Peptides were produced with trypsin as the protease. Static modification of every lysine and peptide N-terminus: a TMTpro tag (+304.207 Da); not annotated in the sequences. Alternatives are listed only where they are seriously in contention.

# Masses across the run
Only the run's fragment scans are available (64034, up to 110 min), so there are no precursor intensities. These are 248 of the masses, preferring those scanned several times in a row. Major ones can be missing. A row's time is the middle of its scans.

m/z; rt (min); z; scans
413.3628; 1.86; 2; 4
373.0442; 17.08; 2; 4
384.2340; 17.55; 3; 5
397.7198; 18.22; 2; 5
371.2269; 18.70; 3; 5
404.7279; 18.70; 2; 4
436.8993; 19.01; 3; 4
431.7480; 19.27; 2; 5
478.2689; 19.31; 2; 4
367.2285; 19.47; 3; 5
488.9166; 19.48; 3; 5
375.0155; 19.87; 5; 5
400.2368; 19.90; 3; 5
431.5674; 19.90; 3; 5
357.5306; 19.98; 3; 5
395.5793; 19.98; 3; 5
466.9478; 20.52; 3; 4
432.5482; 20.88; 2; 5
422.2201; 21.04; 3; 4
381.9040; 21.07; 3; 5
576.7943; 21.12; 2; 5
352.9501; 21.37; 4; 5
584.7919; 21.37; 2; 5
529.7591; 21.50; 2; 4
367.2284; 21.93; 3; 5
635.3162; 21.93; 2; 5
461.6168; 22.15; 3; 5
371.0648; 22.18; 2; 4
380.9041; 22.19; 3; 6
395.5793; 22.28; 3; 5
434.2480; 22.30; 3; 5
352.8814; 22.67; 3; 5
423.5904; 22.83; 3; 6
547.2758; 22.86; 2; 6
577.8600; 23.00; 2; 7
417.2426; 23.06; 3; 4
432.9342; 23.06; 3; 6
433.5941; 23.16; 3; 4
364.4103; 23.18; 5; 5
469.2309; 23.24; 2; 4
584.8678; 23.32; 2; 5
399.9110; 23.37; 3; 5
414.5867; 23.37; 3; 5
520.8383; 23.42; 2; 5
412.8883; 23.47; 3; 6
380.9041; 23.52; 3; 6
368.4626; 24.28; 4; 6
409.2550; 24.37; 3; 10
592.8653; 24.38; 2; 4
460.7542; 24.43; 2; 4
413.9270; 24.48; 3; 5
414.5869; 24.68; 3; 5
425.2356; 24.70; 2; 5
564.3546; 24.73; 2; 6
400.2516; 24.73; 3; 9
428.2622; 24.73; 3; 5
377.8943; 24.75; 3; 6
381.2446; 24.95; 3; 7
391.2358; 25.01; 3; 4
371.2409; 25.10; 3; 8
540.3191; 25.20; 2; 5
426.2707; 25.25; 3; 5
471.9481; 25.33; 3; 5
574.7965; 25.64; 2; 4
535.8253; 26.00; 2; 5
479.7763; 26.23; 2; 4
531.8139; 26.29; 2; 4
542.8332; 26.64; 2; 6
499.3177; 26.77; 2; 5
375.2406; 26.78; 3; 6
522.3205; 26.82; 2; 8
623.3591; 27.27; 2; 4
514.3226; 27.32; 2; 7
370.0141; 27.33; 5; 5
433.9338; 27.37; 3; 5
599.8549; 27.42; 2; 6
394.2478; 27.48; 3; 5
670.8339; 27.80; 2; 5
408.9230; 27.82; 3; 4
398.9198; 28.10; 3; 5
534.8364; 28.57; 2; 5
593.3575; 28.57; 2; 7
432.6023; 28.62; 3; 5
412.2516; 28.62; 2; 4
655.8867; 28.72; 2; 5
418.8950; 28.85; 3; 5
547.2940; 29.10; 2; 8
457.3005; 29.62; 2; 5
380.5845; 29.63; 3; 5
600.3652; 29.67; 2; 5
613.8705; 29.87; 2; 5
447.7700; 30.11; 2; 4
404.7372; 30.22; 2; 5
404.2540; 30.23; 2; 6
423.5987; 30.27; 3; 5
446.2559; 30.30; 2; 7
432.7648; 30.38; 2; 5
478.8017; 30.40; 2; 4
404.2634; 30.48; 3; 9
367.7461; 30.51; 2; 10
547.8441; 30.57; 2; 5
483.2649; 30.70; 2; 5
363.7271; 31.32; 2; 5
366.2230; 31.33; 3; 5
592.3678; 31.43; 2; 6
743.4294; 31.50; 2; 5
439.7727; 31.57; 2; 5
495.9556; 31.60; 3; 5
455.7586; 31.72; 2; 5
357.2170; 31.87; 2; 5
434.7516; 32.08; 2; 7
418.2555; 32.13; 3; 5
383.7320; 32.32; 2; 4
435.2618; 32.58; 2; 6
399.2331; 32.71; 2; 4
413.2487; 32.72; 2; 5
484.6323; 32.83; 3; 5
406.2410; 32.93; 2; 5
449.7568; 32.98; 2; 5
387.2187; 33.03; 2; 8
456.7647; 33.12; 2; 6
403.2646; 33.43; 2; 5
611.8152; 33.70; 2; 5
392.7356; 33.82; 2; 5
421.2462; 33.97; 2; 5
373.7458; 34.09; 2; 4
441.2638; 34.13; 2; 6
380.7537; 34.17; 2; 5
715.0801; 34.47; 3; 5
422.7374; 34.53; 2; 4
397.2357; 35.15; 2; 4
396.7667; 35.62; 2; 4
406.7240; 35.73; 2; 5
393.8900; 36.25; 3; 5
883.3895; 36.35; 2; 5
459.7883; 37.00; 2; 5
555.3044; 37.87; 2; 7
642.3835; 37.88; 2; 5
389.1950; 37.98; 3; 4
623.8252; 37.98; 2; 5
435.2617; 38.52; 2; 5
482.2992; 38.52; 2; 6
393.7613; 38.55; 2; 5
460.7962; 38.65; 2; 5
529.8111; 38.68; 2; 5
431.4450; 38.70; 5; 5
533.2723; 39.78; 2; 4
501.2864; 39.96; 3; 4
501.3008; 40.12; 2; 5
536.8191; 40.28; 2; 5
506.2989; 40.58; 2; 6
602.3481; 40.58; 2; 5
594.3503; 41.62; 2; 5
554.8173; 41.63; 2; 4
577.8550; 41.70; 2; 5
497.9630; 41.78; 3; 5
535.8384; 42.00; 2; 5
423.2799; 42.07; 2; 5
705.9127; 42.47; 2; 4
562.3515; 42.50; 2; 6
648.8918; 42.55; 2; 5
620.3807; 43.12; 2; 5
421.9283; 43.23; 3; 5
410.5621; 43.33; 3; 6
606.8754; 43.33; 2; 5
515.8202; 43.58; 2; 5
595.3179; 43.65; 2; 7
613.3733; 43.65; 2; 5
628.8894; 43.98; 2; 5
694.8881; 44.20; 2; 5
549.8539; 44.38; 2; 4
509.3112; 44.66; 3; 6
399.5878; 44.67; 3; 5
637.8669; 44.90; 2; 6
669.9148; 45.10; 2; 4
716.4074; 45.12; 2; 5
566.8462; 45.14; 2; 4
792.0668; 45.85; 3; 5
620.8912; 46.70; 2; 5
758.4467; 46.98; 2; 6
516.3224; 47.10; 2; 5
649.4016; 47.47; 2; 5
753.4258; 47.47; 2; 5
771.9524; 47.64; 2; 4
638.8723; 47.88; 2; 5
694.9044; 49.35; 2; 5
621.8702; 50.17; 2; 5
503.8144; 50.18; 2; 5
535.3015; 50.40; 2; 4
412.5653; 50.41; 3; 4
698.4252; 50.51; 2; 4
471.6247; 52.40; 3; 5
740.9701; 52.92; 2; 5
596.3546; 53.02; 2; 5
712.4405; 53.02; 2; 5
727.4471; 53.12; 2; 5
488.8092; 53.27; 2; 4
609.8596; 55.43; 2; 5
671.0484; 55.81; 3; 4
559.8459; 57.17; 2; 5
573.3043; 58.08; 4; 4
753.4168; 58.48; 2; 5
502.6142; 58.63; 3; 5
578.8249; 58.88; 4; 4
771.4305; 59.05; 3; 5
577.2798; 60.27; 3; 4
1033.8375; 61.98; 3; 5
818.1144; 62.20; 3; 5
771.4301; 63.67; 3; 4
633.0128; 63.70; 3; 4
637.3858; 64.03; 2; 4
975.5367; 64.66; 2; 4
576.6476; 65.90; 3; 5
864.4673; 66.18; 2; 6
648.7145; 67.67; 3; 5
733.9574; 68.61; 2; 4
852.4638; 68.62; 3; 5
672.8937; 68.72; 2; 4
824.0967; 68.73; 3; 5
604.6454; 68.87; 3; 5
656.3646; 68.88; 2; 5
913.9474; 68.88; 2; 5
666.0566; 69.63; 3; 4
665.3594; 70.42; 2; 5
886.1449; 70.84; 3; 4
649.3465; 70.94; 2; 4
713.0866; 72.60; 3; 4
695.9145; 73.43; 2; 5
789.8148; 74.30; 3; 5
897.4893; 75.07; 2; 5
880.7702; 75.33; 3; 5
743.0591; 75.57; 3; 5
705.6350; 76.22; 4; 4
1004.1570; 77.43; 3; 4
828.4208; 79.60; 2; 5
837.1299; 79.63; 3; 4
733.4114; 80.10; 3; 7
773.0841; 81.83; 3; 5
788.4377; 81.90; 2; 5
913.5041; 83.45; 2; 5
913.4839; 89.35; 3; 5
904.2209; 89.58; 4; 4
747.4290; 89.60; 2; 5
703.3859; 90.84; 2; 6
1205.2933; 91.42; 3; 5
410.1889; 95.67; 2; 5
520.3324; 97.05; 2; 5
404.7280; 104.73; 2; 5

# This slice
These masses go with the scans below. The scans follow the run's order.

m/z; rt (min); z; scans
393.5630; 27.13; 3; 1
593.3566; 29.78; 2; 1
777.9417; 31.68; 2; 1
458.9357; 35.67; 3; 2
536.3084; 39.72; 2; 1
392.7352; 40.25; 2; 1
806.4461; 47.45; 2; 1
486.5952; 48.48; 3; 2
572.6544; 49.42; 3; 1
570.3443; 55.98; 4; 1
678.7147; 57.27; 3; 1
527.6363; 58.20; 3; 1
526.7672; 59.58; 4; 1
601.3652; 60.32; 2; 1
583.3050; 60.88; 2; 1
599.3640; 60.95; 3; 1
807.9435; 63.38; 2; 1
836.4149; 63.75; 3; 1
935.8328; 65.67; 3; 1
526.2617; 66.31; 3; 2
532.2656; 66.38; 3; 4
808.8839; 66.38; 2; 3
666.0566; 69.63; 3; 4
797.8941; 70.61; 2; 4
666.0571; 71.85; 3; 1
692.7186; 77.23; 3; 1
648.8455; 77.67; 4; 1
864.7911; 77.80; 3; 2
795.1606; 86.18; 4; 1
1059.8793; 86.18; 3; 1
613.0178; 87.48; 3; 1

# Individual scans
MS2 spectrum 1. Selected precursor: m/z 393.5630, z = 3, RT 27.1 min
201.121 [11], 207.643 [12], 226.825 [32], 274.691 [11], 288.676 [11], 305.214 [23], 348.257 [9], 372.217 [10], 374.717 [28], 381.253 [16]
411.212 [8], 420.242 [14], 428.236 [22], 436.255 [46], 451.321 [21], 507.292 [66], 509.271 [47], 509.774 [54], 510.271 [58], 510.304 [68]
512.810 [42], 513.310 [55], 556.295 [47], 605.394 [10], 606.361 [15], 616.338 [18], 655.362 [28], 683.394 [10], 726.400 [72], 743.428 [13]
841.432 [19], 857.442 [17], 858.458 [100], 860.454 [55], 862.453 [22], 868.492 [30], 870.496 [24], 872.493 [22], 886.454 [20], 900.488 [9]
Likeliest peptide: MAVQNRR (40%)
Fragment annotation:
| m/z | ion |
|---|---|
| 726.400 | y6-NH3 |
| 507.292 | b2 |
| 556.295 | y4-NH3 |
| 436.255 | b1 |
| 655.362 | y5-NH3 |
| 305.214 | cleaved tag |
| 428.236 | y3-NH3 |
| 606.361 | b3 |
| 743.428 | y6 |
| 372.217 | y6 2+ |

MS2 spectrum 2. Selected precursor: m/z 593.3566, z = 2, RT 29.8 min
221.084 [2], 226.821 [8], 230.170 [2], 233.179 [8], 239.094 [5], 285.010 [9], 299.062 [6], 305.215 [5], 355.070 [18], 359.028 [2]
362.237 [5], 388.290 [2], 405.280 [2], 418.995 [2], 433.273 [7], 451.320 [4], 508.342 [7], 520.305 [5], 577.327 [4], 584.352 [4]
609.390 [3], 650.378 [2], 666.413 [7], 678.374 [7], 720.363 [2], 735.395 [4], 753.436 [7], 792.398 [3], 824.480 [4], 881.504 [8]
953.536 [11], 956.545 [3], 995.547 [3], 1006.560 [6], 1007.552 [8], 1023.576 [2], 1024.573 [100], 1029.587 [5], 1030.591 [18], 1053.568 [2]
Likeliest peptide: GASGTGK (99%)
Fragment annotation:
| m/z | ion |
|---|---|
| 666.413 | y4 |
| 508.342 | y2 |
| 753.436 | y5 |
| 678.374 | b5 |
| 433.273 | b2 |
| 305.215 | cleaved tag |
| 362.237 | b1 |
| 520.305 | b3 |
| 451.320 | y1 |
| 735.395 | b6 |
| 824.480 | y6 |
| 584.352 | prec-H2O 2+ |
| 577.327 | b4 |
| 609.390 | y3 |
| 650.378 | a5 |
| 405.280 | a2 |

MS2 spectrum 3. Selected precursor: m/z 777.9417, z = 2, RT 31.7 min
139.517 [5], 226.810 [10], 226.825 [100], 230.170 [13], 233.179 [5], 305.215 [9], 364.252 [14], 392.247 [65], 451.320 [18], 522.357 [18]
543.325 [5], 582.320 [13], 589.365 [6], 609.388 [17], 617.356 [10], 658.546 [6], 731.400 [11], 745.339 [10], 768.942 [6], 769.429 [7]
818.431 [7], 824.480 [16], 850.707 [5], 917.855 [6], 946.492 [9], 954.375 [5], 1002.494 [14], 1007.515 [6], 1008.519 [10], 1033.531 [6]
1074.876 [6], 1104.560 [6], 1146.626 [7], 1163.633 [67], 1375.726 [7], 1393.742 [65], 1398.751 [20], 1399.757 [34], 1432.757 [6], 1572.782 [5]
Likeliest peptide: SPGANSQSAK (99%)
Fragment annotation:
| m/z | ion |
|---|---|
| 1163.633 | y9 |
| 392.247 | b1 |
| 451.320 | y1 |
| 522.357 | y2 |
| 609.388 | y3 |
| 824.480 | y5 |
| 364.252 | a1 |
| 582.320 | y9 2+ |
| 731.400 | b5 |
| 617.356 | b4 |
| 305.215 | cleaved tag |
| 946.492 | b7 |
| 769.429 | prec-NH3 2+ |
| 818.431 | b6 |
| 1033.531 | b8 |
| 589.365 | a4 |
| 768.942 | prec-H2O 2+ |
| 1104.560 | b9 |

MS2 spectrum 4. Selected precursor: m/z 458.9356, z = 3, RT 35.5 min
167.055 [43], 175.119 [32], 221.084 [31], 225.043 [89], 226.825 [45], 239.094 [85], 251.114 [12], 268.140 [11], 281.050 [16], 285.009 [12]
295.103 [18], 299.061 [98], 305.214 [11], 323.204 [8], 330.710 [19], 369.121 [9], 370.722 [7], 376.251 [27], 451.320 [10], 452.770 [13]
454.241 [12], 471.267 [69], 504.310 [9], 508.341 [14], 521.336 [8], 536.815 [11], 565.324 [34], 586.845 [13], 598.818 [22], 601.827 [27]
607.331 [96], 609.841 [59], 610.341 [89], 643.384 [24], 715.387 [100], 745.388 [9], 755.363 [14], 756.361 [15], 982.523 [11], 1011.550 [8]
Likeliest peptide: AQRPFPAGAR (99%)
Fragment annotation:
| m/z | ion |
|---|---|
| 715.387 | y7 |
| 471.267 | y5 |
| 565.324 | b8 2+ |
| 175.119 | y1 |
| 376.251 | b1 |
| 643.384 | b3-NH3 |
| 330.710 | b3 2+ |
| 452.770 | b5 2+ |
| 454.241 | y5-NH3 |
| 536.815 | b7 2+ |
| 982.523 | y9-NH3 |
| 305.214 | cleaved tag |
| 504.310 | b2 |
| 370.722 | b4-NH3 2+ |

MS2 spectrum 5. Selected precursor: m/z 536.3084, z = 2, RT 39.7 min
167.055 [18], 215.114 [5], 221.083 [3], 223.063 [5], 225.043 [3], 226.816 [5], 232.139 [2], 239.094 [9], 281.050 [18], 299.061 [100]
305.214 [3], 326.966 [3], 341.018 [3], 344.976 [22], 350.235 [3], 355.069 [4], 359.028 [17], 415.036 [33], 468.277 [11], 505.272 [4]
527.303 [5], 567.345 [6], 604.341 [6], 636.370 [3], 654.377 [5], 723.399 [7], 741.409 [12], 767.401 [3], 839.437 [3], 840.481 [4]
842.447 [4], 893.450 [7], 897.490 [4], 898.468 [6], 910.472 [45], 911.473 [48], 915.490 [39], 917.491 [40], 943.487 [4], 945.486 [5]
Likeliest peptide: YVSSVGR (90%)
Fragment annotation:
| m/z | ion |
|---|---|
| 741.409 | b4 |
| 468.277 | b1 |
| 723.399 | b4-H2O |
| 604.341 | y6 |
| 567.345 | b2 |
| 654.377 | b3 |
| 527.303 | prec-H2O 2+ |
| 215.114 | y2-NH3 |
| 897.490 | b6 |
| 840.481 | b5 |
| 505.272 | y5 |
| 636.370 | b3-H2O |
| 305.214 | cleaved tag |
| 232.139 | y2 |

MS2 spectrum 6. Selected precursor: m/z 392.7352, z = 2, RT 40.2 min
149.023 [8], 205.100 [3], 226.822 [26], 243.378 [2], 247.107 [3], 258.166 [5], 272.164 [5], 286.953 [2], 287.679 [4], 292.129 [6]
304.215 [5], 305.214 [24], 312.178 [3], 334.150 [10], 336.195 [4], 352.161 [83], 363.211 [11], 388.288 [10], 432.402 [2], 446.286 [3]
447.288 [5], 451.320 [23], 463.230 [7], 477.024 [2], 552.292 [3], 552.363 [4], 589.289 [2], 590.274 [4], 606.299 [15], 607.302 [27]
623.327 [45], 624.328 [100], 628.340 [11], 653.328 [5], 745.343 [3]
Likeliest peptide: unidentified

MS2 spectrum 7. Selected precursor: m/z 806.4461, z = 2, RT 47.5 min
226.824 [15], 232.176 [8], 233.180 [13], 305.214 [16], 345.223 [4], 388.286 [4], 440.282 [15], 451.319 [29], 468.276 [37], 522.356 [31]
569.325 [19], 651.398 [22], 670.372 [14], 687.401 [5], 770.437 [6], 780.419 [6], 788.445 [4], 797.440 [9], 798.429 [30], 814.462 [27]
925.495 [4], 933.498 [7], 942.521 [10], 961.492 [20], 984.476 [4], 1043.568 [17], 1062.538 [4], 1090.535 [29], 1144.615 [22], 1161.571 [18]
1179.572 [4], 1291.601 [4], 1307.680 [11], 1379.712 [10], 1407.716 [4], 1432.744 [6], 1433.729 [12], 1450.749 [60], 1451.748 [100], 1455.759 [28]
Likeliest peptide: YTTQYEAK (99%)
Fragment annotation:
| m/z | ion |
|---|---|
| 468.276 | b1 |
| 522.356 | y2 |
| 798.429 | b4 |
| 1090.535 | b6 |
| 451.319 | y1 |
| 814.462 | y4 |
| 1144.615 | y7 |
| 651.398 | y3 |
| 961.492 | b5 |
| 569.325 | b2 |
| 1161.571 | b7 |
| 1043.568 | y6 |
| 305.214 | cleaved tag |
| 440.282 | a1 |
| 670.372 | b3 |
| 942.521 | y5 |
| 797.440 | prec-H2O 2+ |
| 933.498 | a5 |
| 770.437 | a4 |
| 780.419 | b4-H2O |
| 1062.538 | a6 |
| 925.495 | y5-NH3 |

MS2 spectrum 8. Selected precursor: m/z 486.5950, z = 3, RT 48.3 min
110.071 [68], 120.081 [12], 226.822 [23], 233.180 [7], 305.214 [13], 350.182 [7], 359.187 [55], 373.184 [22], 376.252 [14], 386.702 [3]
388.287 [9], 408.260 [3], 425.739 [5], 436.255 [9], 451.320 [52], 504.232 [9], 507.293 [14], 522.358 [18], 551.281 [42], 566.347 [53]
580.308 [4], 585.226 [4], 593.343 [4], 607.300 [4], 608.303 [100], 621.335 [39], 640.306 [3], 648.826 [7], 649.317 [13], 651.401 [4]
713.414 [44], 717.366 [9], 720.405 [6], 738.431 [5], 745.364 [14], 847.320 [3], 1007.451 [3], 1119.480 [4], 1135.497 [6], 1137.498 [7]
Likeliest peptide: MDGHFDK (99%)
Fragment annotation:
| m/z | ion |
|---|---|
| 608.303 | b3 |
| 110.071 | immonium H |
| 566.347 | y2 |
| 451.320 | y1 |
| 713.414 | y3 |
| 551.281 | b2 |
| 373.184 | b4 2+ |
| 745.364 | b4 |
| 305.214 | cleaved tag |
| 120.081 | immonium F |
| 717.366 | a4 |
| 436.255 | b1 |
| 504.232 | b6 2+ |
| 425.739 | y4 2+ |
| 580.308 | a3 |
| 408.260 | a1 |
| 1007.451 | b6 |

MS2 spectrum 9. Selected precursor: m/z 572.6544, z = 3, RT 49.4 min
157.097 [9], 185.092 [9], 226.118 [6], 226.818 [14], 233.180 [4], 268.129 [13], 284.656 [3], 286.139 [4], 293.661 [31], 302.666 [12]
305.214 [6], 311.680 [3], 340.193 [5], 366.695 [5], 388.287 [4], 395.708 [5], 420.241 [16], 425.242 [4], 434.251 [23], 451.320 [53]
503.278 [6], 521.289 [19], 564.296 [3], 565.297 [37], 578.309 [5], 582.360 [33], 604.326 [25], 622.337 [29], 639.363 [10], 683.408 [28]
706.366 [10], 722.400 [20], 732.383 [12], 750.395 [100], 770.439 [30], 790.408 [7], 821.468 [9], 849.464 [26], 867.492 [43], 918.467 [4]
Likeliest peptide: DTTQVPSTMK (99%)
Fragment annotation:
| m/z | ion |
|---|---|
| 750.395 | b4 |
| 451.320 | y1 |
| 867.492 | y5 |
| 582.360 | y2 |
| 770.439 | y4 |
| 622.337 | b3 |
| 683.408 | y3 |
| 849.464 | b5 |
| 604.326 | b3-H2O |
| 434.251 | y5 2+ |
| 722.400 | a4 |
| 521.289 | b2 |
| 420.241 | b1 |
| 268.129 | internal PST-H2O |
| 732.383 | b4-H2O |
| 821.468 | a5 |
| 157.097 | internal PS-CO |
| 185.092 | internal PS |
| 305.214 | cleaved tag |
| 503.278 | b2-H2O |
| 286.139 | internal PST |
| 425.242 | y5-H2O 2+ |

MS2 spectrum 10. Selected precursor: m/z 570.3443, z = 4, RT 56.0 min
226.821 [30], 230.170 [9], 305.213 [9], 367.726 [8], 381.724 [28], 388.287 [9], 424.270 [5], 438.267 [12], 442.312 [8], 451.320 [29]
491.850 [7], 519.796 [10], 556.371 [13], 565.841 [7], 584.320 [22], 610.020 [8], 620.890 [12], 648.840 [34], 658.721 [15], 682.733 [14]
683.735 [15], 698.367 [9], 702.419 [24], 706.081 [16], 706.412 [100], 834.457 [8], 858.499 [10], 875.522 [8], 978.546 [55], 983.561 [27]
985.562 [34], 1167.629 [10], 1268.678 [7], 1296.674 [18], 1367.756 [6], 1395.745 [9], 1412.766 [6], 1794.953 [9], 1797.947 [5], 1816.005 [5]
Likeliest peptide: RATEIYEEVKK (99%)
Fragment annotation:
| m/z | ion |
|---|---|
| 648.840 | b8 2+ |
| 451.320 | y1 |
| 381.724 | b4 2+ |
| 702.419 | y6 2+ |
| 584.320 | b7 2+ |
| 1296.674 | b8 |
| 556.371 | y4 2+ |
| 620.890 | y5 2+ |
| 438.267 | b5 2+ |
| 858.499 | b5-NH3 |
| 519.796 | b6 2+ |
| 1167.629 | b7 |
| 1395.745 | b9 |
| 305.213 | cleaved tag |
| 698.367 | b9 2+ |
| 442.312 | y2 2+ |
| 610.020 | b10 3+ |
| 875.522 | b5 |
| 1268.678 | a8 |
| 565.841 | prec-H2O 4+ |
| 491.850 | y3 2+ |

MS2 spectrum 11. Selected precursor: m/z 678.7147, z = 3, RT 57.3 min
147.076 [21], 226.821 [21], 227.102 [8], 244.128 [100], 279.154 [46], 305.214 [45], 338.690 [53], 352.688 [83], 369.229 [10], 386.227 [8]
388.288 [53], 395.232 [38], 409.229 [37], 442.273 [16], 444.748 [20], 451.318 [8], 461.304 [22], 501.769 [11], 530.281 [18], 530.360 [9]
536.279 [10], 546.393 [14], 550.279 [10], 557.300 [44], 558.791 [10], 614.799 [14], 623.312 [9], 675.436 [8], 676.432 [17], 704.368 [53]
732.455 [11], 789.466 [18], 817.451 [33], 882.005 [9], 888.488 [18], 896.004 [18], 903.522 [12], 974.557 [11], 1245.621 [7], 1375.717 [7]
Likeliest peptide: HDFIANGGELKPQ (99%)
Fragment annotation:
| m/z | ion |
|---|---|
| 244.128 | y2 |
| 352.688 | b3 2+ |
| 704.368 | b3 |
| 279.154 | b2 2+ |
| 305.214 | cleaved tag |
| 557.300 | b2 |
| 409.229 | b4 2+ |
| 817.451 | b4 |
| 147.076 | y1 |
| 444.748 | b5 2+ |
| 888.488 | b5 |
| 530.281 | b7 2+ |
| 896.004 | b11 2+ |
| 676.432 | y3 |
| 442.273 | b1 |
| 614.799 | b9-NH3 2+ |
| 546.393 | internal LK |
| 501.769 | b6 2+ |
| 732.455 | internal GELK |
| 558.791 | b8 2+ |
| 550.279 | b8-NH3 2+ |
| 623.312 | b9 2+ |
| 530.360 | internal KP |
| 227.102 | y2-NH3 |
| 675.436 | internal ELK |
| 1245.621 | b9 |

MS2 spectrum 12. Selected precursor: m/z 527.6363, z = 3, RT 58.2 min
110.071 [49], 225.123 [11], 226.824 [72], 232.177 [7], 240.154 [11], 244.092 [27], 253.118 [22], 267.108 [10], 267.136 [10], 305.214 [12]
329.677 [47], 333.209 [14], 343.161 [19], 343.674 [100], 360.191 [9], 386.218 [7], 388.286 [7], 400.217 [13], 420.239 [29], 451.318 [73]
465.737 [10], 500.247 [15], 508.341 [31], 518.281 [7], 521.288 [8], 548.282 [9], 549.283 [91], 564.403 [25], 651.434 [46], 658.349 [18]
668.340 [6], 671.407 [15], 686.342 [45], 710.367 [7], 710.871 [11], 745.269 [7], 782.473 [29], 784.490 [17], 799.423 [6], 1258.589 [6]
Likeliest peptide: DEHLMSLK (99%)
Fragment annotation:
| m/z | ion |
|---|---|
| 343.674 | b3 2+ |
| 549.283 | b2 |
| 451.318 | y1 |
| 110.071 | immonium H |
| 651.434 | y3 |
| 686.342 | b3 |
| 420.239 | b1 |
| 782.473 | y4 |
| 564.403 | y2 |
| 658.349 | a3 |
| 500.247 | b6-H2O 2+ |
| 400.217 | b4 2+ |
| 305.214 | cleaved tag |
| 465.737 | b5 2+ |
| 267.108 | internal EH |
| 521.288 | a2 |
| 799.423 | b4 |

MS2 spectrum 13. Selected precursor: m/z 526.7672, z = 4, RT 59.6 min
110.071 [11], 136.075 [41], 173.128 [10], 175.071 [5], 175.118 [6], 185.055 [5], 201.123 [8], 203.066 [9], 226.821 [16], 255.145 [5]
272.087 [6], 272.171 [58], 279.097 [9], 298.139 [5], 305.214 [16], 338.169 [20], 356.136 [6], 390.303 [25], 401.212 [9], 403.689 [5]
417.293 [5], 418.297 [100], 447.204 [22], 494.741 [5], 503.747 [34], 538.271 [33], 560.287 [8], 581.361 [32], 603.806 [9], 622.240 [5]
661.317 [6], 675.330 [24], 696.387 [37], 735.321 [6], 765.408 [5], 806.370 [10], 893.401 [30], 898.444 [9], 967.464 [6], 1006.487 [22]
Likeliest peptide: IYDSDSILSMHHEPR (99%)
Fragment annotation:
| m/z | ion |
|---|---|
| 418.297 | b1 |
| 272.171 | y2 |
| 136.075 | immonium Y |
| 696.387 | b3 |
| 503.747 | y8 2+ |
| 538.271 | y4 |
| 581.361 | b2 |
| 893.401 | y7 |
| 390.303 | a1 |
| 675.330 | y5 |
| 447.204 | y7 2+ |
| 1006.487 | y8 |
| 338.169 | y5 2+ |
| 305.214 | cleaved tag |
| 110.071 | immonium H |
| 173.128 | internal SI-CO |
| 806.370 | y6 |
| 898.444 | b5 |
| 279.097 | internal YD |
| 401.212 | y3 |
| 603.806 | y10 2+ |
| 203.066 | internal DS |
| 560.287 | y9 2+ |
| 201.123 | internal SI |
| 967.464 | b6-H2O |
| 175.118 | y1 |
| 661.317 | y11 2+ |
| 356.136 | internal SMH |
| 175.071 | internal DS-CO |
| 403.689 | y6 2+ |
| 494.741 | y8-H2O 2+ |
| 765.408 | b4-H2O |
| 185.055 | internal DS-H2O |
| 255.145 | y2-NH3 |

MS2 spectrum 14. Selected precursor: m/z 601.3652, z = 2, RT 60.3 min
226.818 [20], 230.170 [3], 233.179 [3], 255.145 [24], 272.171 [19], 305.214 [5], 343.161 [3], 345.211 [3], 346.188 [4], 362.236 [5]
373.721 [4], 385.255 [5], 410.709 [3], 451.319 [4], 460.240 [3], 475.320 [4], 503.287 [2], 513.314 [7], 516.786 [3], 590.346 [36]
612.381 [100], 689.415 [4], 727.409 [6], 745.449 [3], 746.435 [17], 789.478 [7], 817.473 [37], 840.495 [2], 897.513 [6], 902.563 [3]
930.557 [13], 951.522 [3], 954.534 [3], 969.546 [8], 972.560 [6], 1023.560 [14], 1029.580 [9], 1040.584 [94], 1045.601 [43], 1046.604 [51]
Likeliest peptide: GIDVGAIPR (99%)
Fragment annotation:
| m/z | ion |
|---|---|
| 612.381 | y6 |
| 817.473 | b6 |
| 590.346 | b3 |
| 255.145 | y2-NH3 |
| 272.171 | y2 |
| 746.435 | b5 |
| 930.557 | b7 |
| 789.478 | a6 |
| 513.314 | y5 |
| 727.409 | y7 |
| 362.236 | b1 |
| 305.214 | cleaved tag |
| 385.255 | y3 |
| 475.320 | b2 |
| 689.415 | b4 |
| 902.563 | a7 |
| 343.161 | internal DVGA |
| 840.495 | y8 |

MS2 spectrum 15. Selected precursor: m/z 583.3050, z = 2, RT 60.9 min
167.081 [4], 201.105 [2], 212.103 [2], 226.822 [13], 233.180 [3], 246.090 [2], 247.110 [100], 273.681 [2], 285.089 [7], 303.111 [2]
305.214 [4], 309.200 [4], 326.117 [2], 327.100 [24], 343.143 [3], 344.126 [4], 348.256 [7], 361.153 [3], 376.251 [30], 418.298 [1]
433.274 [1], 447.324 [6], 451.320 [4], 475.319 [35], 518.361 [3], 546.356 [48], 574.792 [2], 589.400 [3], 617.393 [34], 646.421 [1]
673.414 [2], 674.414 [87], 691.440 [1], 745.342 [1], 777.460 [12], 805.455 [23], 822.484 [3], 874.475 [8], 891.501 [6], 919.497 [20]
Likeliest peptide: AVAAGMNPM (99%)
Fragment annotation:
| m/z | ion |
|---|---|
| 247.110 | y2 |
| 674.414 | b5 |
| 546.356 | b3 |
| 475.319 | b2 |
| 617.393 | b4 |
| 376.251 | b1 |
| 805.455 | b6 |
| 919.497 | b7 |
| 777.460 | a6 |
| 348.256 | a1 |
| 447.324 | a2 |
| 891.501 | a7 |
| 305.214 | cleaved tag |
| 344.126 | y3-NH3 |
| 361.153 | y3 |
| 518.361 | a3 |
| 343.143 | y3-H2O |
| 589.400 | a4 |
| 246.090 | internal MN |
| 303.111 | internal GMN |
| 574.792 | prec-NH3 2+ |
| 212.103 | internal NP |
| 646.421 | a5 |

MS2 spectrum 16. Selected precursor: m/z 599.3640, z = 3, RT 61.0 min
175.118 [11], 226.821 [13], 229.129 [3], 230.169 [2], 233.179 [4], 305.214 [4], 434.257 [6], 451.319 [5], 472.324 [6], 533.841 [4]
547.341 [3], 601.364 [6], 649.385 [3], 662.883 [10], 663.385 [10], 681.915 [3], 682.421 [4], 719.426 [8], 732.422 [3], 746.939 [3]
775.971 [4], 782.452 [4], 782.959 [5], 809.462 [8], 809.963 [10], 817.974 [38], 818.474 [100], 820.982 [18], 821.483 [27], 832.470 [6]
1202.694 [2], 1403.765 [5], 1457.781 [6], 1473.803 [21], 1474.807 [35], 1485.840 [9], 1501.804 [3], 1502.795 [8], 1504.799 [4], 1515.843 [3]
Likeliest peptide: ELSKEELLAR (90%)
Fragment annotation:
| m/z | ion |
|---|---|
| 175.118 | y1 |
| 663.385 | b6 2+ isotope |
| 662.883 | b6 2+ |
| 719.426 | b7 2+ |
| 472.324 | y4 |
| 434.257 | b1 |
| 601.364 | y5 |
| 305.214 | cleaved tag |
| 682.421 | y9 2+ isotope |
| 775.971 | b8 2+ |
| 533.841 | b4 2+ |
| 681.915 | y9 2+ |
| 547.341 | b2 |
| 229.129 | y2-NH3 |

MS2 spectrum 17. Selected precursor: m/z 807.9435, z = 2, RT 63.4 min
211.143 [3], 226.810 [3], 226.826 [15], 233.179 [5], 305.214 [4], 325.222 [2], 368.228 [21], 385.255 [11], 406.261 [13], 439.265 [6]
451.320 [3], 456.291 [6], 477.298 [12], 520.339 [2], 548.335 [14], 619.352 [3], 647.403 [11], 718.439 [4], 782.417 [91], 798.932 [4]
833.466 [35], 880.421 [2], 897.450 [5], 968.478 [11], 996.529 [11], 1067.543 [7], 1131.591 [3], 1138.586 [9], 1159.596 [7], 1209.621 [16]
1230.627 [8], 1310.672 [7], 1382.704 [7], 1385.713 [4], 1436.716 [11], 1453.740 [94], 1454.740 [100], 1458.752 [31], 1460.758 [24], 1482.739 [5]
Likeliest peptide: TAAVADYYAPIR (99%)
Fragment annotation:
| m/z | ion |
|---|---|
| 782.417 | y6 |
| 833.466 | b6 |
| 368.228 | y3-NH3 |
| 1209.621 | y11 |
| 548.335 | b3 |
| 406.261 | b1 |
| 477.298 | b2 |
| 647.403 | b4 |
| 996.529 | b7 |
| 968.478 | y8 |
| 385.255 | y3 |
| 1138.586 | y10 |
| 1230.627 | b9 |
| 1067.543 | y9 |
| 1159.596 | b8 |
| 439.265 | y4-NH3 |
| 456.291 | y4 |
| 897.450 | y7 |
| 798.932 | prec-H2O 2+ |
| 718.439 | b5 |
| 305.214 | cleaved tag |
| 619.352 | y5 |
| 1131.591 | a8 |
| 211.143 | internal PI |
| 880.421 | y7-NH3 |
| 520.339 | a3 |

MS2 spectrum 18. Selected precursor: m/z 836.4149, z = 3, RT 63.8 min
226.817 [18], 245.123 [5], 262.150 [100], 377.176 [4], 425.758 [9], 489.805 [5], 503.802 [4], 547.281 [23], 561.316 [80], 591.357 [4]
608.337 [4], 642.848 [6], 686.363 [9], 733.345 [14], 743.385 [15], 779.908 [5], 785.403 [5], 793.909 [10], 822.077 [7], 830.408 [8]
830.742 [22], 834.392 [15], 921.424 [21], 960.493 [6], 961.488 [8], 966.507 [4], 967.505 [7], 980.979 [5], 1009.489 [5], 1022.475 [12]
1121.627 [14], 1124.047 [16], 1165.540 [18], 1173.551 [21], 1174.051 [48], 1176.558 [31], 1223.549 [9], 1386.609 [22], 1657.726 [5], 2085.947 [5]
Likeliest peptide: FRLEGVDYSNTSTGEGLDSR (99%)
Fragment annotation:
| m/z | ion |
|---|---|
| 262.150 | y2 |
| 561.316 | b7 2+ |
| 547.281 | y5 |
| 830.742 | prec-NH3 3+ |
| 1386.609 | y13 |
| 921.424 | y9 |
| 743.385 | b10 2+ |
| 834.392 | y8 |
| 733.345 | y7 |
| 1121.627 | b7 |
| 1022.475 | y10 |
| 793.909 | b11 2+ |
| 686.363 | b9 2+ |
| 1223.549 | y12 |
| 425.758 | b4 2+ |
| 830.408 | prec-H2O 3+ |
| 642.848 | b8 2+ |
| 1009.489 | b16 2+ |
| 1657.726 | y16 |
| 980.979 | b15 2+ |
| 245.123 | y2-NH3 |
| 591.357 | b2-NH3 |
| 503.802 | b6 2+ |
| 377.176 | y3 |

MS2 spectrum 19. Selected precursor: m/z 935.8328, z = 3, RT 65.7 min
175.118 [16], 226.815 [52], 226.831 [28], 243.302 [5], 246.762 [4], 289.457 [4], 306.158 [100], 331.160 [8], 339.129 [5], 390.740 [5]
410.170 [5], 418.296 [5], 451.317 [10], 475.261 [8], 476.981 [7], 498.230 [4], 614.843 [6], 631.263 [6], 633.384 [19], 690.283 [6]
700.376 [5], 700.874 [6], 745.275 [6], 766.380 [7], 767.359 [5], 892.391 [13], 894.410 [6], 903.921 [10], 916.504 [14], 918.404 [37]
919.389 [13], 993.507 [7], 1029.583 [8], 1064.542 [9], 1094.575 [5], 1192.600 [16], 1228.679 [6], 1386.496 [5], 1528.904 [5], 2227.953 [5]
Likeliest peptide: LNTPGELQANGTIQAVQYQGAATR (90%)
Fragment annotation:
| m/z | ion |
|---|---|
| 633.384 | b3 |
| 1192.600 | y11 |
| 175.118 | y1 |
| 916.504 | b6 |
| 1064.542 | y10 |
| 1029.583 | b7 |
| 475.261 | y5 |
| 766.380 | y7 |
| 993.507 | y9 |
| 1228.679 | b9 |
| 418.296 | b1 |

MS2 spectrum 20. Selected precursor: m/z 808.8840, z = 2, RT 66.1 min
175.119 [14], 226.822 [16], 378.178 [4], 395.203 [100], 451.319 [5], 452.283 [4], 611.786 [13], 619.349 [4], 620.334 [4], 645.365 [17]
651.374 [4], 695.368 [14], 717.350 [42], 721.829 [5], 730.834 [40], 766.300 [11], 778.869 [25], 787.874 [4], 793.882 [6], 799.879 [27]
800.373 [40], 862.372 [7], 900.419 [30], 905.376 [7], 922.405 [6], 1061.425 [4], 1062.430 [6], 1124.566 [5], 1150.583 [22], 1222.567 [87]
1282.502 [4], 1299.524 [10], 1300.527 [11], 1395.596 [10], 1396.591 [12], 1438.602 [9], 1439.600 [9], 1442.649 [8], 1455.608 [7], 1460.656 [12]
Likeliest peptide: FQDVGSFDYGR with a sodium ion in place of a proton (+21.982 Da) (unlocalised) (35%)
Fragment annotation:
| m/z | ion |
|---|---|
| 395.203 | y3 |
| 1222.567 | b8 |
| 717.350 | b3 |
| 800.373 | prec-NH3 2+ |
| 900.419 | y8 |
| 799.879 | prec-H2O 2+ |
| 175.119 | y1 |
| 1442.649 | b10 |
| 378.178 | y3-NH3 |
| 452.283 | b1 |

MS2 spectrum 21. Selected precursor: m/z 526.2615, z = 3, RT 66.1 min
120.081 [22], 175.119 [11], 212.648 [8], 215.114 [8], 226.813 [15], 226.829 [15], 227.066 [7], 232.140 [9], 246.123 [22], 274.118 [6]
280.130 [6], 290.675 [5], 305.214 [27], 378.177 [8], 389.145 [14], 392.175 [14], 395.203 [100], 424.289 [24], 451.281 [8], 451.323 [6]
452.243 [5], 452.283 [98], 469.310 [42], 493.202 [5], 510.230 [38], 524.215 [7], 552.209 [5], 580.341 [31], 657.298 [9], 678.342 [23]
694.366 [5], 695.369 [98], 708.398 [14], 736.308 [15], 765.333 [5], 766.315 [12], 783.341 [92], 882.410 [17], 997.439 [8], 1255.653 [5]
Likeliest peptide: FQDVGS(-18.01)FDYGR (90%)
Fragment annotation:
| m/z | ion |
|---|---|
| 395.203 | y3 |
| 452.283 | b1 |
| 695.369 | b3 |
| 783.341 | y7 |
| 510.230 | y4 |
| 580.341 | b2 |
| 305.214 | cleaved tag |
| 424.289 | a1 |
| 678.342 | b3-NH3 |
| 120.081 | immonium F |
| 882.410 | y8 |
| 389.145 | internal GS(-18.01)FD |
| 392.175 | y7 2+ |
| 766.315 | y7-NH3 |
| 175.119 | y1 |
| 232.140 | y2 |
| 657.298 | y5 |
| 997.439 | y9 |
| 215.114 | y2-NH3 |
| 378.177 | y3-NH3 |
| 274.118 | internal GS(-18.01)F |
| 765.333 | y7-H2O |
| 493.202 | y4-NH3 |

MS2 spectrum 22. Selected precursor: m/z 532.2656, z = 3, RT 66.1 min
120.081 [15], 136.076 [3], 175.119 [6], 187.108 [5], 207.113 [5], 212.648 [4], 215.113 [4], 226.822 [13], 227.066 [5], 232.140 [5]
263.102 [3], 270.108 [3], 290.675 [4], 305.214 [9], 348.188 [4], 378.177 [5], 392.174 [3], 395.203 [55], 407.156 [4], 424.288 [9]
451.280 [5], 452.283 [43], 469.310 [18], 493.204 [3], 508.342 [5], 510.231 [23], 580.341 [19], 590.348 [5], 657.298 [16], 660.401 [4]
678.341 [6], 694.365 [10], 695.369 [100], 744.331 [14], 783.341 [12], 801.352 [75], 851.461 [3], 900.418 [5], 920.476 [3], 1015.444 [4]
Relative to scan 21, the neutral mass is about 18.01 Da heavier. The peaks in common include scan 21's b1, b2, b3, y1, y2, y3, y4 and y5. Shifted by that mass: scan 21's y7 to 801.352, y8 to 900.418, y9 to 1015.444.
Likeliest peptide: FQDVGSFDYGR (99%)
Fragment annotation:
| m/z | ion |
|---|---|
| 695.369 | b3 |
| 801.352 | y7 |
| 395.203 | y3 |
| 452.283 | b1 |
| 510.231 | y4 |
| 580.341 | b2 |
| 657.298 | y5 |
| 120.081 | immonium F |
| 744.331 | y6 |
| 783.341 | y7-H2O |
| 305.214 | cleaved tag |
| 424.288 | a1 |
| 175.119 | y1 |
| 678.341 | b3-NH3 |
| 378.177 | y3-NH3 |
| 900.418 | y8 |
| 232.140 | y2 |
| 215.113 | y2-NH3 |
| 407.156 | internal GSFD |
| 1015.444 | y9 |
| 851.461 | b5 |
| 263.102 | internal FD |
| 920.476 | b6-H2O |
| 493.204 | y4-NH3 |
| 392.174 | y7-H2O 2+ |
| 136.076 | immonium Y |

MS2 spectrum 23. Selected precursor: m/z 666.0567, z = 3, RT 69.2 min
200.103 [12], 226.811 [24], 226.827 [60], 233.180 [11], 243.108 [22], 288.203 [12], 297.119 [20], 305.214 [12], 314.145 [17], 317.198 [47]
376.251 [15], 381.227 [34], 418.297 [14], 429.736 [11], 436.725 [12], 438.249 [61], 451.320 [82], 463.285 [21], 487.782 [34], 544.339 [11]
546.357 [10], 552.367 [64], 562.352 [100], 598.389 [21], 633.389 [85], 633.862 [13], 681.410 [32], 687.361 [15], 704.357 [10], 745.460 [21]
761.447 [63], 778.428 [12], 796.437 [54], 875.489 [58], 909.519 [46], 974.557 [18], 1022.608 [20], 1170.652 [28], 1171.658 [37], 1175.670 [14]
Likeliest peptide: ASVAQNVILN(+0.98)ETK (99%)
Fragment annotation:
| m/z | ion |
|---|---|
| 562.352 | b3 |
| 633.389 | b4 |
| 451.320 | y1 |
| 552.367 | y2 |
| 761.447 | b5 |
| 875.489 | b6 |
| 796.437 | y4 |
| 909.519 | y5 |
| 681.410 | y3 |
| 243.108 | internal QN |
| 463.285 | b2 |
| 1022.608 | y6 |
| 974.557 | b7 |
| 314.145 | internal AQN |
| 376.251 | b1 |
| 200.103 | internal AQ |
| 305.214 | cleaved tag |
| 778.428 | y4-H2O |
| 544.339 | b3-H2O |

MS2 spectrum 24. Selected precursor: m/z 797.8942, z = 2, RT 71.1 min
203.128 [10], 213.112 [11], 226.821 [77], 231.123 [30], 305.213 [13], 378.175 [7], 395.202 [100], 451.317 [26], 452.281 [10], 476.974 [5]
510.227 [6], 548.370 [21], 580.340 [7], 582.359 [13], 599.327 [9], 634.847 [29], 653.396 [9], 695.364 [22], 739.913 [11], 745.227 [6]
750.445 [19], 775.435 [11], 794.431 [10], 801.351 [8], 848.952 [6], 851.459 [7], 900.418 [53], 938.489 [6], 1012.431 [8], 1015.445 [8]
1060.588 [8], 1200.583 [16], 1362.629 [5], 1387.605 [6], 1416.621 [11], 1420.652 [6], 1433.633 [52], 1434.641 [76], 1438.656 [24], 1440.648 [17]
The same neutral mass as scan 22, in a different charge state, but 5 min later. The peaks in common include scan 22's b2, b3, b5, y3, y4, y7, y8 and y9.
Likeliest peptide: FQDVGSFDYGR (99%)
Fragment annotation:
| m/z | ion |
|---|---|
| 395.202 | y3 |
| 900.418 | y8 |
| 695.364 | b3 |
| 1200.583 | b8 |
| 305.213 | cleaved tag |
| 452.281 | b1 |
| 794.431 | b4 |
| 801.351 | y7 |
| 1015.445 | y9 |
| 851.459 | b5 |
| 580.340 | b2 |
| 378.175 | y3-NH3 |
| 938.489 | b6 |
| 1420.652 | b10 |
| 510.227 | y4 |

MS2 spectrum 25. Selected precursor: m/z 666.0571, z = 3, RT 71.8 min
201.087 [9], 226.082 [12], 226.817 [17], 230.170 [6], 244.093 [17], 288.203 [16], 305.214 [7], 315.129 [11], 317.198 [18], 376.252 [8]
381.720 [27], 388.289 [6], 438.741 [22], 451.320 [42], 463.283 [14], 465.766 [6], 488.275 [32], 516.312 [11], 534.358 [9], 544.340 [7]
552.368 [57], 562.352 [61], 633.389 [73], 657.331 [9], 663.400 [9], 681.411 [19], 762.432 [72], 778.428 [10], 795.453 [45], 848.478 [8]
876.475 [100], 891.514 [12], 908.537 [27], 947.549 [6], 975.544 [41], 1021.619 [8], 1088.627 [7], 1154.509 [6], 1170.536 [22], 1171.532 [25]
The same precursor as scan 23, but 3 min later. A modification may sit on another residue here, which would move the fragments between the two sites. The peaks in common include that scan's b1, b2, b3, b4, y1, y2 and y3.
Likeliest peptide: ASVAQ(+0.98)NVILNETK (99%)
Fragment annotation:
| m/z | ion |
|---|---|
| 876.475 | b6 |
| 633.389 | b4 |
| 762.432 | b5 |
| 562.352 | b3 |
| 552.368 | y2 |
| 795.453 | y4 |
| 451.320 | y1 |
| 975.544 | b7 |
| 908.537 | y5 |
| 681.411 | y3 |
| 244.093 | internal Q(+0.98)N |
| 463.283 | b2 |
| 891.514 | y5-NH3 |
| 315.129 | internal AQ(+0.98)N |
| 778.428 | y4-NH3 |
| 663.400 | y3-H2O |
| 201.087 | internal AQ(+0.98) |
| 534.358 | a3 |
| 848.478 | a6 |
| 376.252 | b1 |
| 1021.619 | y6 |
| 544.340 | b3-H2O |
| 305.214 | cleaved tag |
| 1088.627 | b8 |
| 947.549 | a7 |

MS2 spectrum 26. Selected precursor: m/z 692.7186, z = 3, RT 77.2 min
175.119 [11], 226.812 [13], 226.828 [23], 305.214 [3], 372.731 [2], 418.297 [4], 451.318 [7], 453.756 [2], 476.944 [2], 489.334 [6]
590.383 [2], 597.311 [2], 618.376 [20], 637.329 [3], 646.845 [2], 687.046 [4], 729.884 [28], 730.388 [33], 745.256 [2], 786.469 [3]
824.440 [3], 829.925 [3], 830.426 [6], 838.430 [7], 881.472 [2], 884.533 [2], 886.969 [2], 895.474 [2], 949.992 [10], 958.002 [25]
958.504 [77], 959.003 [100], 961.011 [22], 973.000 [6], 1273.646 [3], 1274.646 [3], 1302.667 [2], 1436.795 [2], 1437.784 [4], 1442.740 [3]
Likeliest peptide: LAEPAPTGEQLQNILR + a sodium ion in place of a proton (+21.982 Da) (site open) (40%)
Fragment annotation:
| m/z | ion |
|---|---|
| 730.388 | y13 2+ isotope |
| 729.884 | y13 2+ |
| 618.376 | b3 |
| 175.119 | y1 |
| 830.426 | y15 2+ isotope |
| 489.334 | b2 |
| 418.297 | b1 |
| 687.046 | prec-NH3 3+ |
| 305.214 | cleaved tag |
| 1274.646 | y11-NH3 isotope |
| 829.925 | y15 2+ |
| 1273.646 | y11-NH3 |
| 637.329 | y11-NH3 2+ |
| 786.469 | b5 |
| 590.383 | a3 |
| 1302.667 | b10-H2O |
| 597.311 | y10 2+ |
| 884.533 | y7 |

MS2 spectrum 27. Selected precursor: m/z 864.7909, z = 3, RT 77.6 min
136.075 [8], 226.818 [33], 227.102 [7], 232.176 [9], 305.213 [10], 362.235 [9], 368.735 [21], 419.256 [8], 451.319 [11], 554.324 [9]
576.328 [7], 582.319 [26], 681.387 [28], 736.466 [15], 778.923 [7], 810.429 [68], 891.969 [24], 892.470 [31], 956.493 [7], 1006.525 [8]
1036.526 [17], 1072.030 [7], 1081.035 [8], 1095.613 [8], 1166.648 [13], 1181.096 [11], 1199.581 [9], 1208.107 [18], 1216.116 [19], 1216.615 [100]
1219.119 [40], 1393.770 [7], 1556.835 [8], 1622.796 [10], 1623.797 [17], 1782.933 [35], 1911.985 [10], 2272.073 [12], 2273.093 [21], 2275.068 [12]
Likeliest peptide: GGYVEPEYVQAMLDREK (99%)
Fragment annotation:
| m/z | ion |
|---|---|
| 810.429 | b5 |
| 1782.933 | y12 |
| 892.470 | y12 2+ isotope |
| 681.387 | b4 |
| 582.319 | b3 |
| 891.969 | y12 2+ |
| 368.735 | y3 2+ |
| 1036.526 | b7 |
| 736.466 | y3 |
| 1166.648 | y7 |
| 451.319 | y1 |
| 1911.985 | y13 |
| 305.213 | cleaved tag |
| 1199.581 | b8 |
| 362.235 | b1 |
| 554.324 | a3 |
| 419.256 | b2 |
| 136.075 | immonium Y |
| 1556.835 | y10 |
| 1095.613 | y6 |
| 778.923 | y10 2+ |
| 956.493 | y13 2+ |
| 227.102 | internal EP |
| 1393.770 | y9 |

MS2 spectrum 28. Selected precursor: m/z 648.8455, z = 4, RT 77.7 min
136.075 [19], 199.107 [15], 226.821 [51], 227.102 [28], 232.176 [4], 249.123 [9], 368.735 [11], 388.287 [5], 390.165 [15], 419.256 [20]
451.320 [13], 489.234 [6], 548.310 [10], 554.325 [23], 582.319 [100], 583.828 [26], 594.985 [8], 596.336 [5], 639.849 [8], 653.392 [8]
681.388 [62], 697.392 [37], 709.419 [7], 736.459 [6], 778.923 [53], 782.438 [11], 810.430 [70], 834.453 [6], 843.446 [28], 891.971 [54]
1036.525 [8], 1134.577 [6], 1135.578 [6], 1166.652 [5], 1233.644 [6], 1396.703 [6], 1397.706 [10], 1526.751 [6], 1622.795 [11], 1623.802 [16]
Same neutral mass as scan 27, in a different charge state and at about the same time. Shared peaks include that scan's b5, b7, y1, y3, y3 2+, y7, y10 2+ and y12 2+.
Likeliest peptide: GGYVEPEYVQAMLDREK (99%)
Fragment annotation:
| m/z | ion |
|---|---|
| 582.319 | b3 |
| 810.430 | b5 |
| 681.388 | b4 |
| 891.971 | y12 2+ |
| 778.923 | y10 2+ |
| 697.392 | y9 2+ |
| 843.446 | y11 2+ |
| 227.102 | internal EP |
| 583.828 | y7 2+ |
| 554.325 | a3 |
| 419.256 | b2 |
| 136.075 | immonium Y |
| 390.165 | internal PEY |
| 199.107 | internal EP-CO |
| 451.320 | y1 |
| 782.438 | a5 |
| 368.735 | y3 2+ |
| 548.310 | y6 2+ |
| 653.392 | a4 |
| 1036.525 | b7 |
| 594.985 | y12 3+ |
| 736.459 | y3 |
| 489.234 | internal YVEP |
| 1166.652 | y7 |

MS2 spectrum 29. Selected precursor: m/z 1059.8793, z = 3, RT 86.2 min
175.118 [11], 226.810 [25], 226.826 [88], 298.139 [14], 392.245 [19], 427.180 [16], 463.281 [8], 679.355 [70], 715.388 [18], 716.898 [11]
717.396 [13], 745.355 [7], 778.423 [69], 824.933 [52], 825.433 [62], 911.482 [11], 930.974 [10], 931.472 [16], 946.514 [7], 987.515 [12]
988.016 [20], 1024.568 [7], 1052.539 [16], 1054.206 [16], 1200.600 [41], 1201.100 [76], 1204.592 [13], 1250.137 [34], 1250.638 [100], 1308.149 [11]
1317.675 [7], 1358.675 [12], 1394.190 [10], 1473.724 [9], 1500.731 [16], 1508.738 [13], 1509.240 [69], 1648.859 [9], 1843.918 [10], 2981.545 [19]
Likeliest peptide: SATDVPAEELPDSEMFLLGRPMLQAR (90%)
Fragment annotation:
| m/z | ion |
|---|---|
| 1201.100 | y21 2+ isotope |
| 679.355 | b4 |
| 778.423 | b5 |
| 825.433 | y14 2+ isotope |
| 824.933 | y14 2+ |
| 1200.600 | y21 2+ |
| 1250.137 | y22 2+ |
| 988.016 | y17 2+ isotope |
| 392.245 | b1 |
| 715.388 | y6 |
| 1054.206 | prec-NH3 3+ |
| 427.180 | internal PAEE |
| 931.472 | y16 2+ isotope |
| 298.139 | internal PAE |
| 717.396 | y12 2+ isotope |
| 1204.592 | b9 |
| 987.515 | y17 2+ |
| 716.898 | y12 2+ |
| 911.482 | y8-NH3 |
| 175.118 | y1 |
| 1843.918 | y16-NH3 |
| 1394.190 | b23-NH3 2+ |
| 930.974 | y16 2+ |
| 1648.859 | y14 |
| 463.281 | b2 |
| 1317.675 | b10 |
| 1024.568 | y9-NH3 |
| 946.514 | b7 |

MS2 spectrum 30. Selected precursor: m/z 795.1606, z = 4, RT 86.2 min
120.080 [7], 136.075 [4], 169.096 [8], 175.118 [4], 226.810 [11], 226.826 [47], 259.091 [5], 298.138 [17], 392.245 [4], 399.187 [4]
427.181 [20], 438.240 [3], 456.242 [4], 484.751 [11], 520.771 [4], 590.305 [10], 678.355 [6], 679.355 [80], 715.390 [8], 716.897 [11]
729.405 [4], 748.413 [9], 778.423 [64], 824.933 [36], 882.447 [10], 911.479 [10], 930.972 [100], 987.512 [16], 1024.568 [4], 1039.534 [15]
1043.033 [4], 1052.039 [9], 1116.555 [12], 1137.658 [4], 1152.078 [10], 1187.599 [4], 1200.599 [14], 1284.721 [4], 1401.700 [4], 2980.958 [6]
Same neutral mass as scan 29, in a different charge state and at about the same time. Recurring here: scan 29's b5, y1, y6, y12 2+, y14 2+, y16 2+, y17 2+ and y21 2+.
Likeliest peptide: SATDVPAEELPDSEMFLLGRPMLQAR (99%)
Fragment annotation:
| m/z | ion |
|---|---|
| 930.972 | y16 2+ |
| 679.355 | b4 |
| 778.423 | b5 |
| 824.933 | y14 2+ |
| 427.181 | internal PAEE |
| 298.138 | internal PAE |
| 987.512 | y17 2+ |
| 1200.599 | y21 2+ |
| 1116.555 | y19 2+ |
| 716.897 | y12 2+ |
| 1152.078 | y20 2+ |
| 882.447 | y15 2+ |
| 911.479 | y8-NH3 |
| 1052.039 | y18 2+ |
| 169.096 | internal PA |
| 715.390 | y6 |
| 120.080 | immonium F |
| 259.091 | internal EE |
| 175.118 | y1 |
| 456.242 | y8-NH3 2+ |
| 1043.033 | y18-H2O 2+ |
| 1284.721 | y11-NH3 |
| 392.245 | b1 |
| 1024.568 | y9-NH3 |
| 1137.658 | y10-NH3 |

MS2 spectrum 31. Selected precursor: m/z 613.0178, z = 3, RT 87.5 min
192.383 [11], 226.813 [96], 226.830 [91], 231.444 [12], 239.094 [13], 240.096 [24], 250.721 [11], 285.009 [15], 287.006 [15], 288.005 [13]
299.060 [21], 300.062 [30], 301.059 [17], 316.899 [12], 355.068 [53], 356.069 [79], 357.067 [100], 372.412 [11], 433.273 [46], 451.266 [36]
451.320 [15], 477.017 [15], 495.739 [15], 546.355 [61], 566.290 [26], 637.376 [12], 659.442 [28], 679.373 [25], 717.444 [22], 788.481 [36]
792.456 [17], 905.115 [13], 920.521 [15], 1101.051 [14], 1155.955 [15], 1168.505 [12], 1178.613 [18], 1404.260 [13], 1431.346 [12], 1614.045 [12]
Likeliest peptide: QLIEEQLIDYIR (99%)
Fragment annotation:
| m/z | ion |
|---|---|
| 546.355 | b2 |
| 433.273 | b1 |
| 451.266 | y3 |
| 788.481 | b4 |
| 659.442 | b3 |
| 566.290 | y4 |
| 679.373 | y5 |
| 1178.613 | y9 |
| 792.456 | y6 |
| 920.521 | y7 |

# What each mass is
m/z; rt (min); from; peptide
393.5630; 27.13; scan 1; MAVQNRR (only a guess)
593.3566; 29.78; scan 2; GASGTGK
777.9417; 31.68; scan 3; SPGANSQSAK
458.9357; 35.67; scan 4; AQRPFPAGAR
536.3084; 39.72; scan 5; YVSSVGR
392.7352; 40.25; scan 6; unassigned
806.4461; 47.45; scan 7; YTTQYEAK
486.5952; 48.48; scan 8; MDGHFDK
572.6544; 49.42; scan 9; DTTQVPSTMK
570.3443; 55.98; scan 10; RATEIYEEVKK
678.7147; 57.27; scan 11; HDFIANGGELKPQ
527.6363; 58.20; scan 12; DEHLMSLK
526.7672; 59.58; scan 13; IYDSDSILSMHHEPR
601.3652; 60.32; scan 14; GIDVGAIPR
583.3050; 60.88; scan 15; AVAAGMNPM
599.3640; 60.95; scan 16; ELSKEELLAR
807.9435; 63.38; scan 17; TAAVADYYAPIR
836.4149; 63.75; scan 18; FRLEGVDYSNTSTGEGLDSR
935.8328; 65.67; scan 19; LNTPGELQANGTIQAVQYQGAATR
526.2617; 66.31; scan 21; FQDVGS(-18.01)FDYGR
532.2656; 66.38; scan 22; FQDVGSFDYGR
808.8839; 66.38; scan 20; FQDVGSFDYGR and a sodium ion in place of a proton (+21.982 Da), position not fixed by the fragments (only a guess)
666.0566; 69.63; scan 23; ASVAQNVILN(+0.98)ETK
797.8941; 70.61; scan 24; FQDVGSFDYGR
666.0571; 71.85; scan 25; ASVAQ(+0.98)NVILNETK
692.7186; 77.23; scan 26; LAEPAPTGEQLQNILR with a sodium ion in place of a proton (+21.982 Da); the site is not settled (only a guess)
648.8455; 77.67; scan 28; GGYVEPEYVQAMLDREK
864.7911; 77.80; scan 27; GGYVEPEYVQAMLDREK
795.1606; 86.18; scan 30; SATDVPAEELPDSEMFLLGRPMLQAR
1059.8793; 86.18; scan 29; SATDVPAEELPDSEMFLLGRPMLQAR
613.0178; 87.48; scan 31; QLIEEQLIDYIR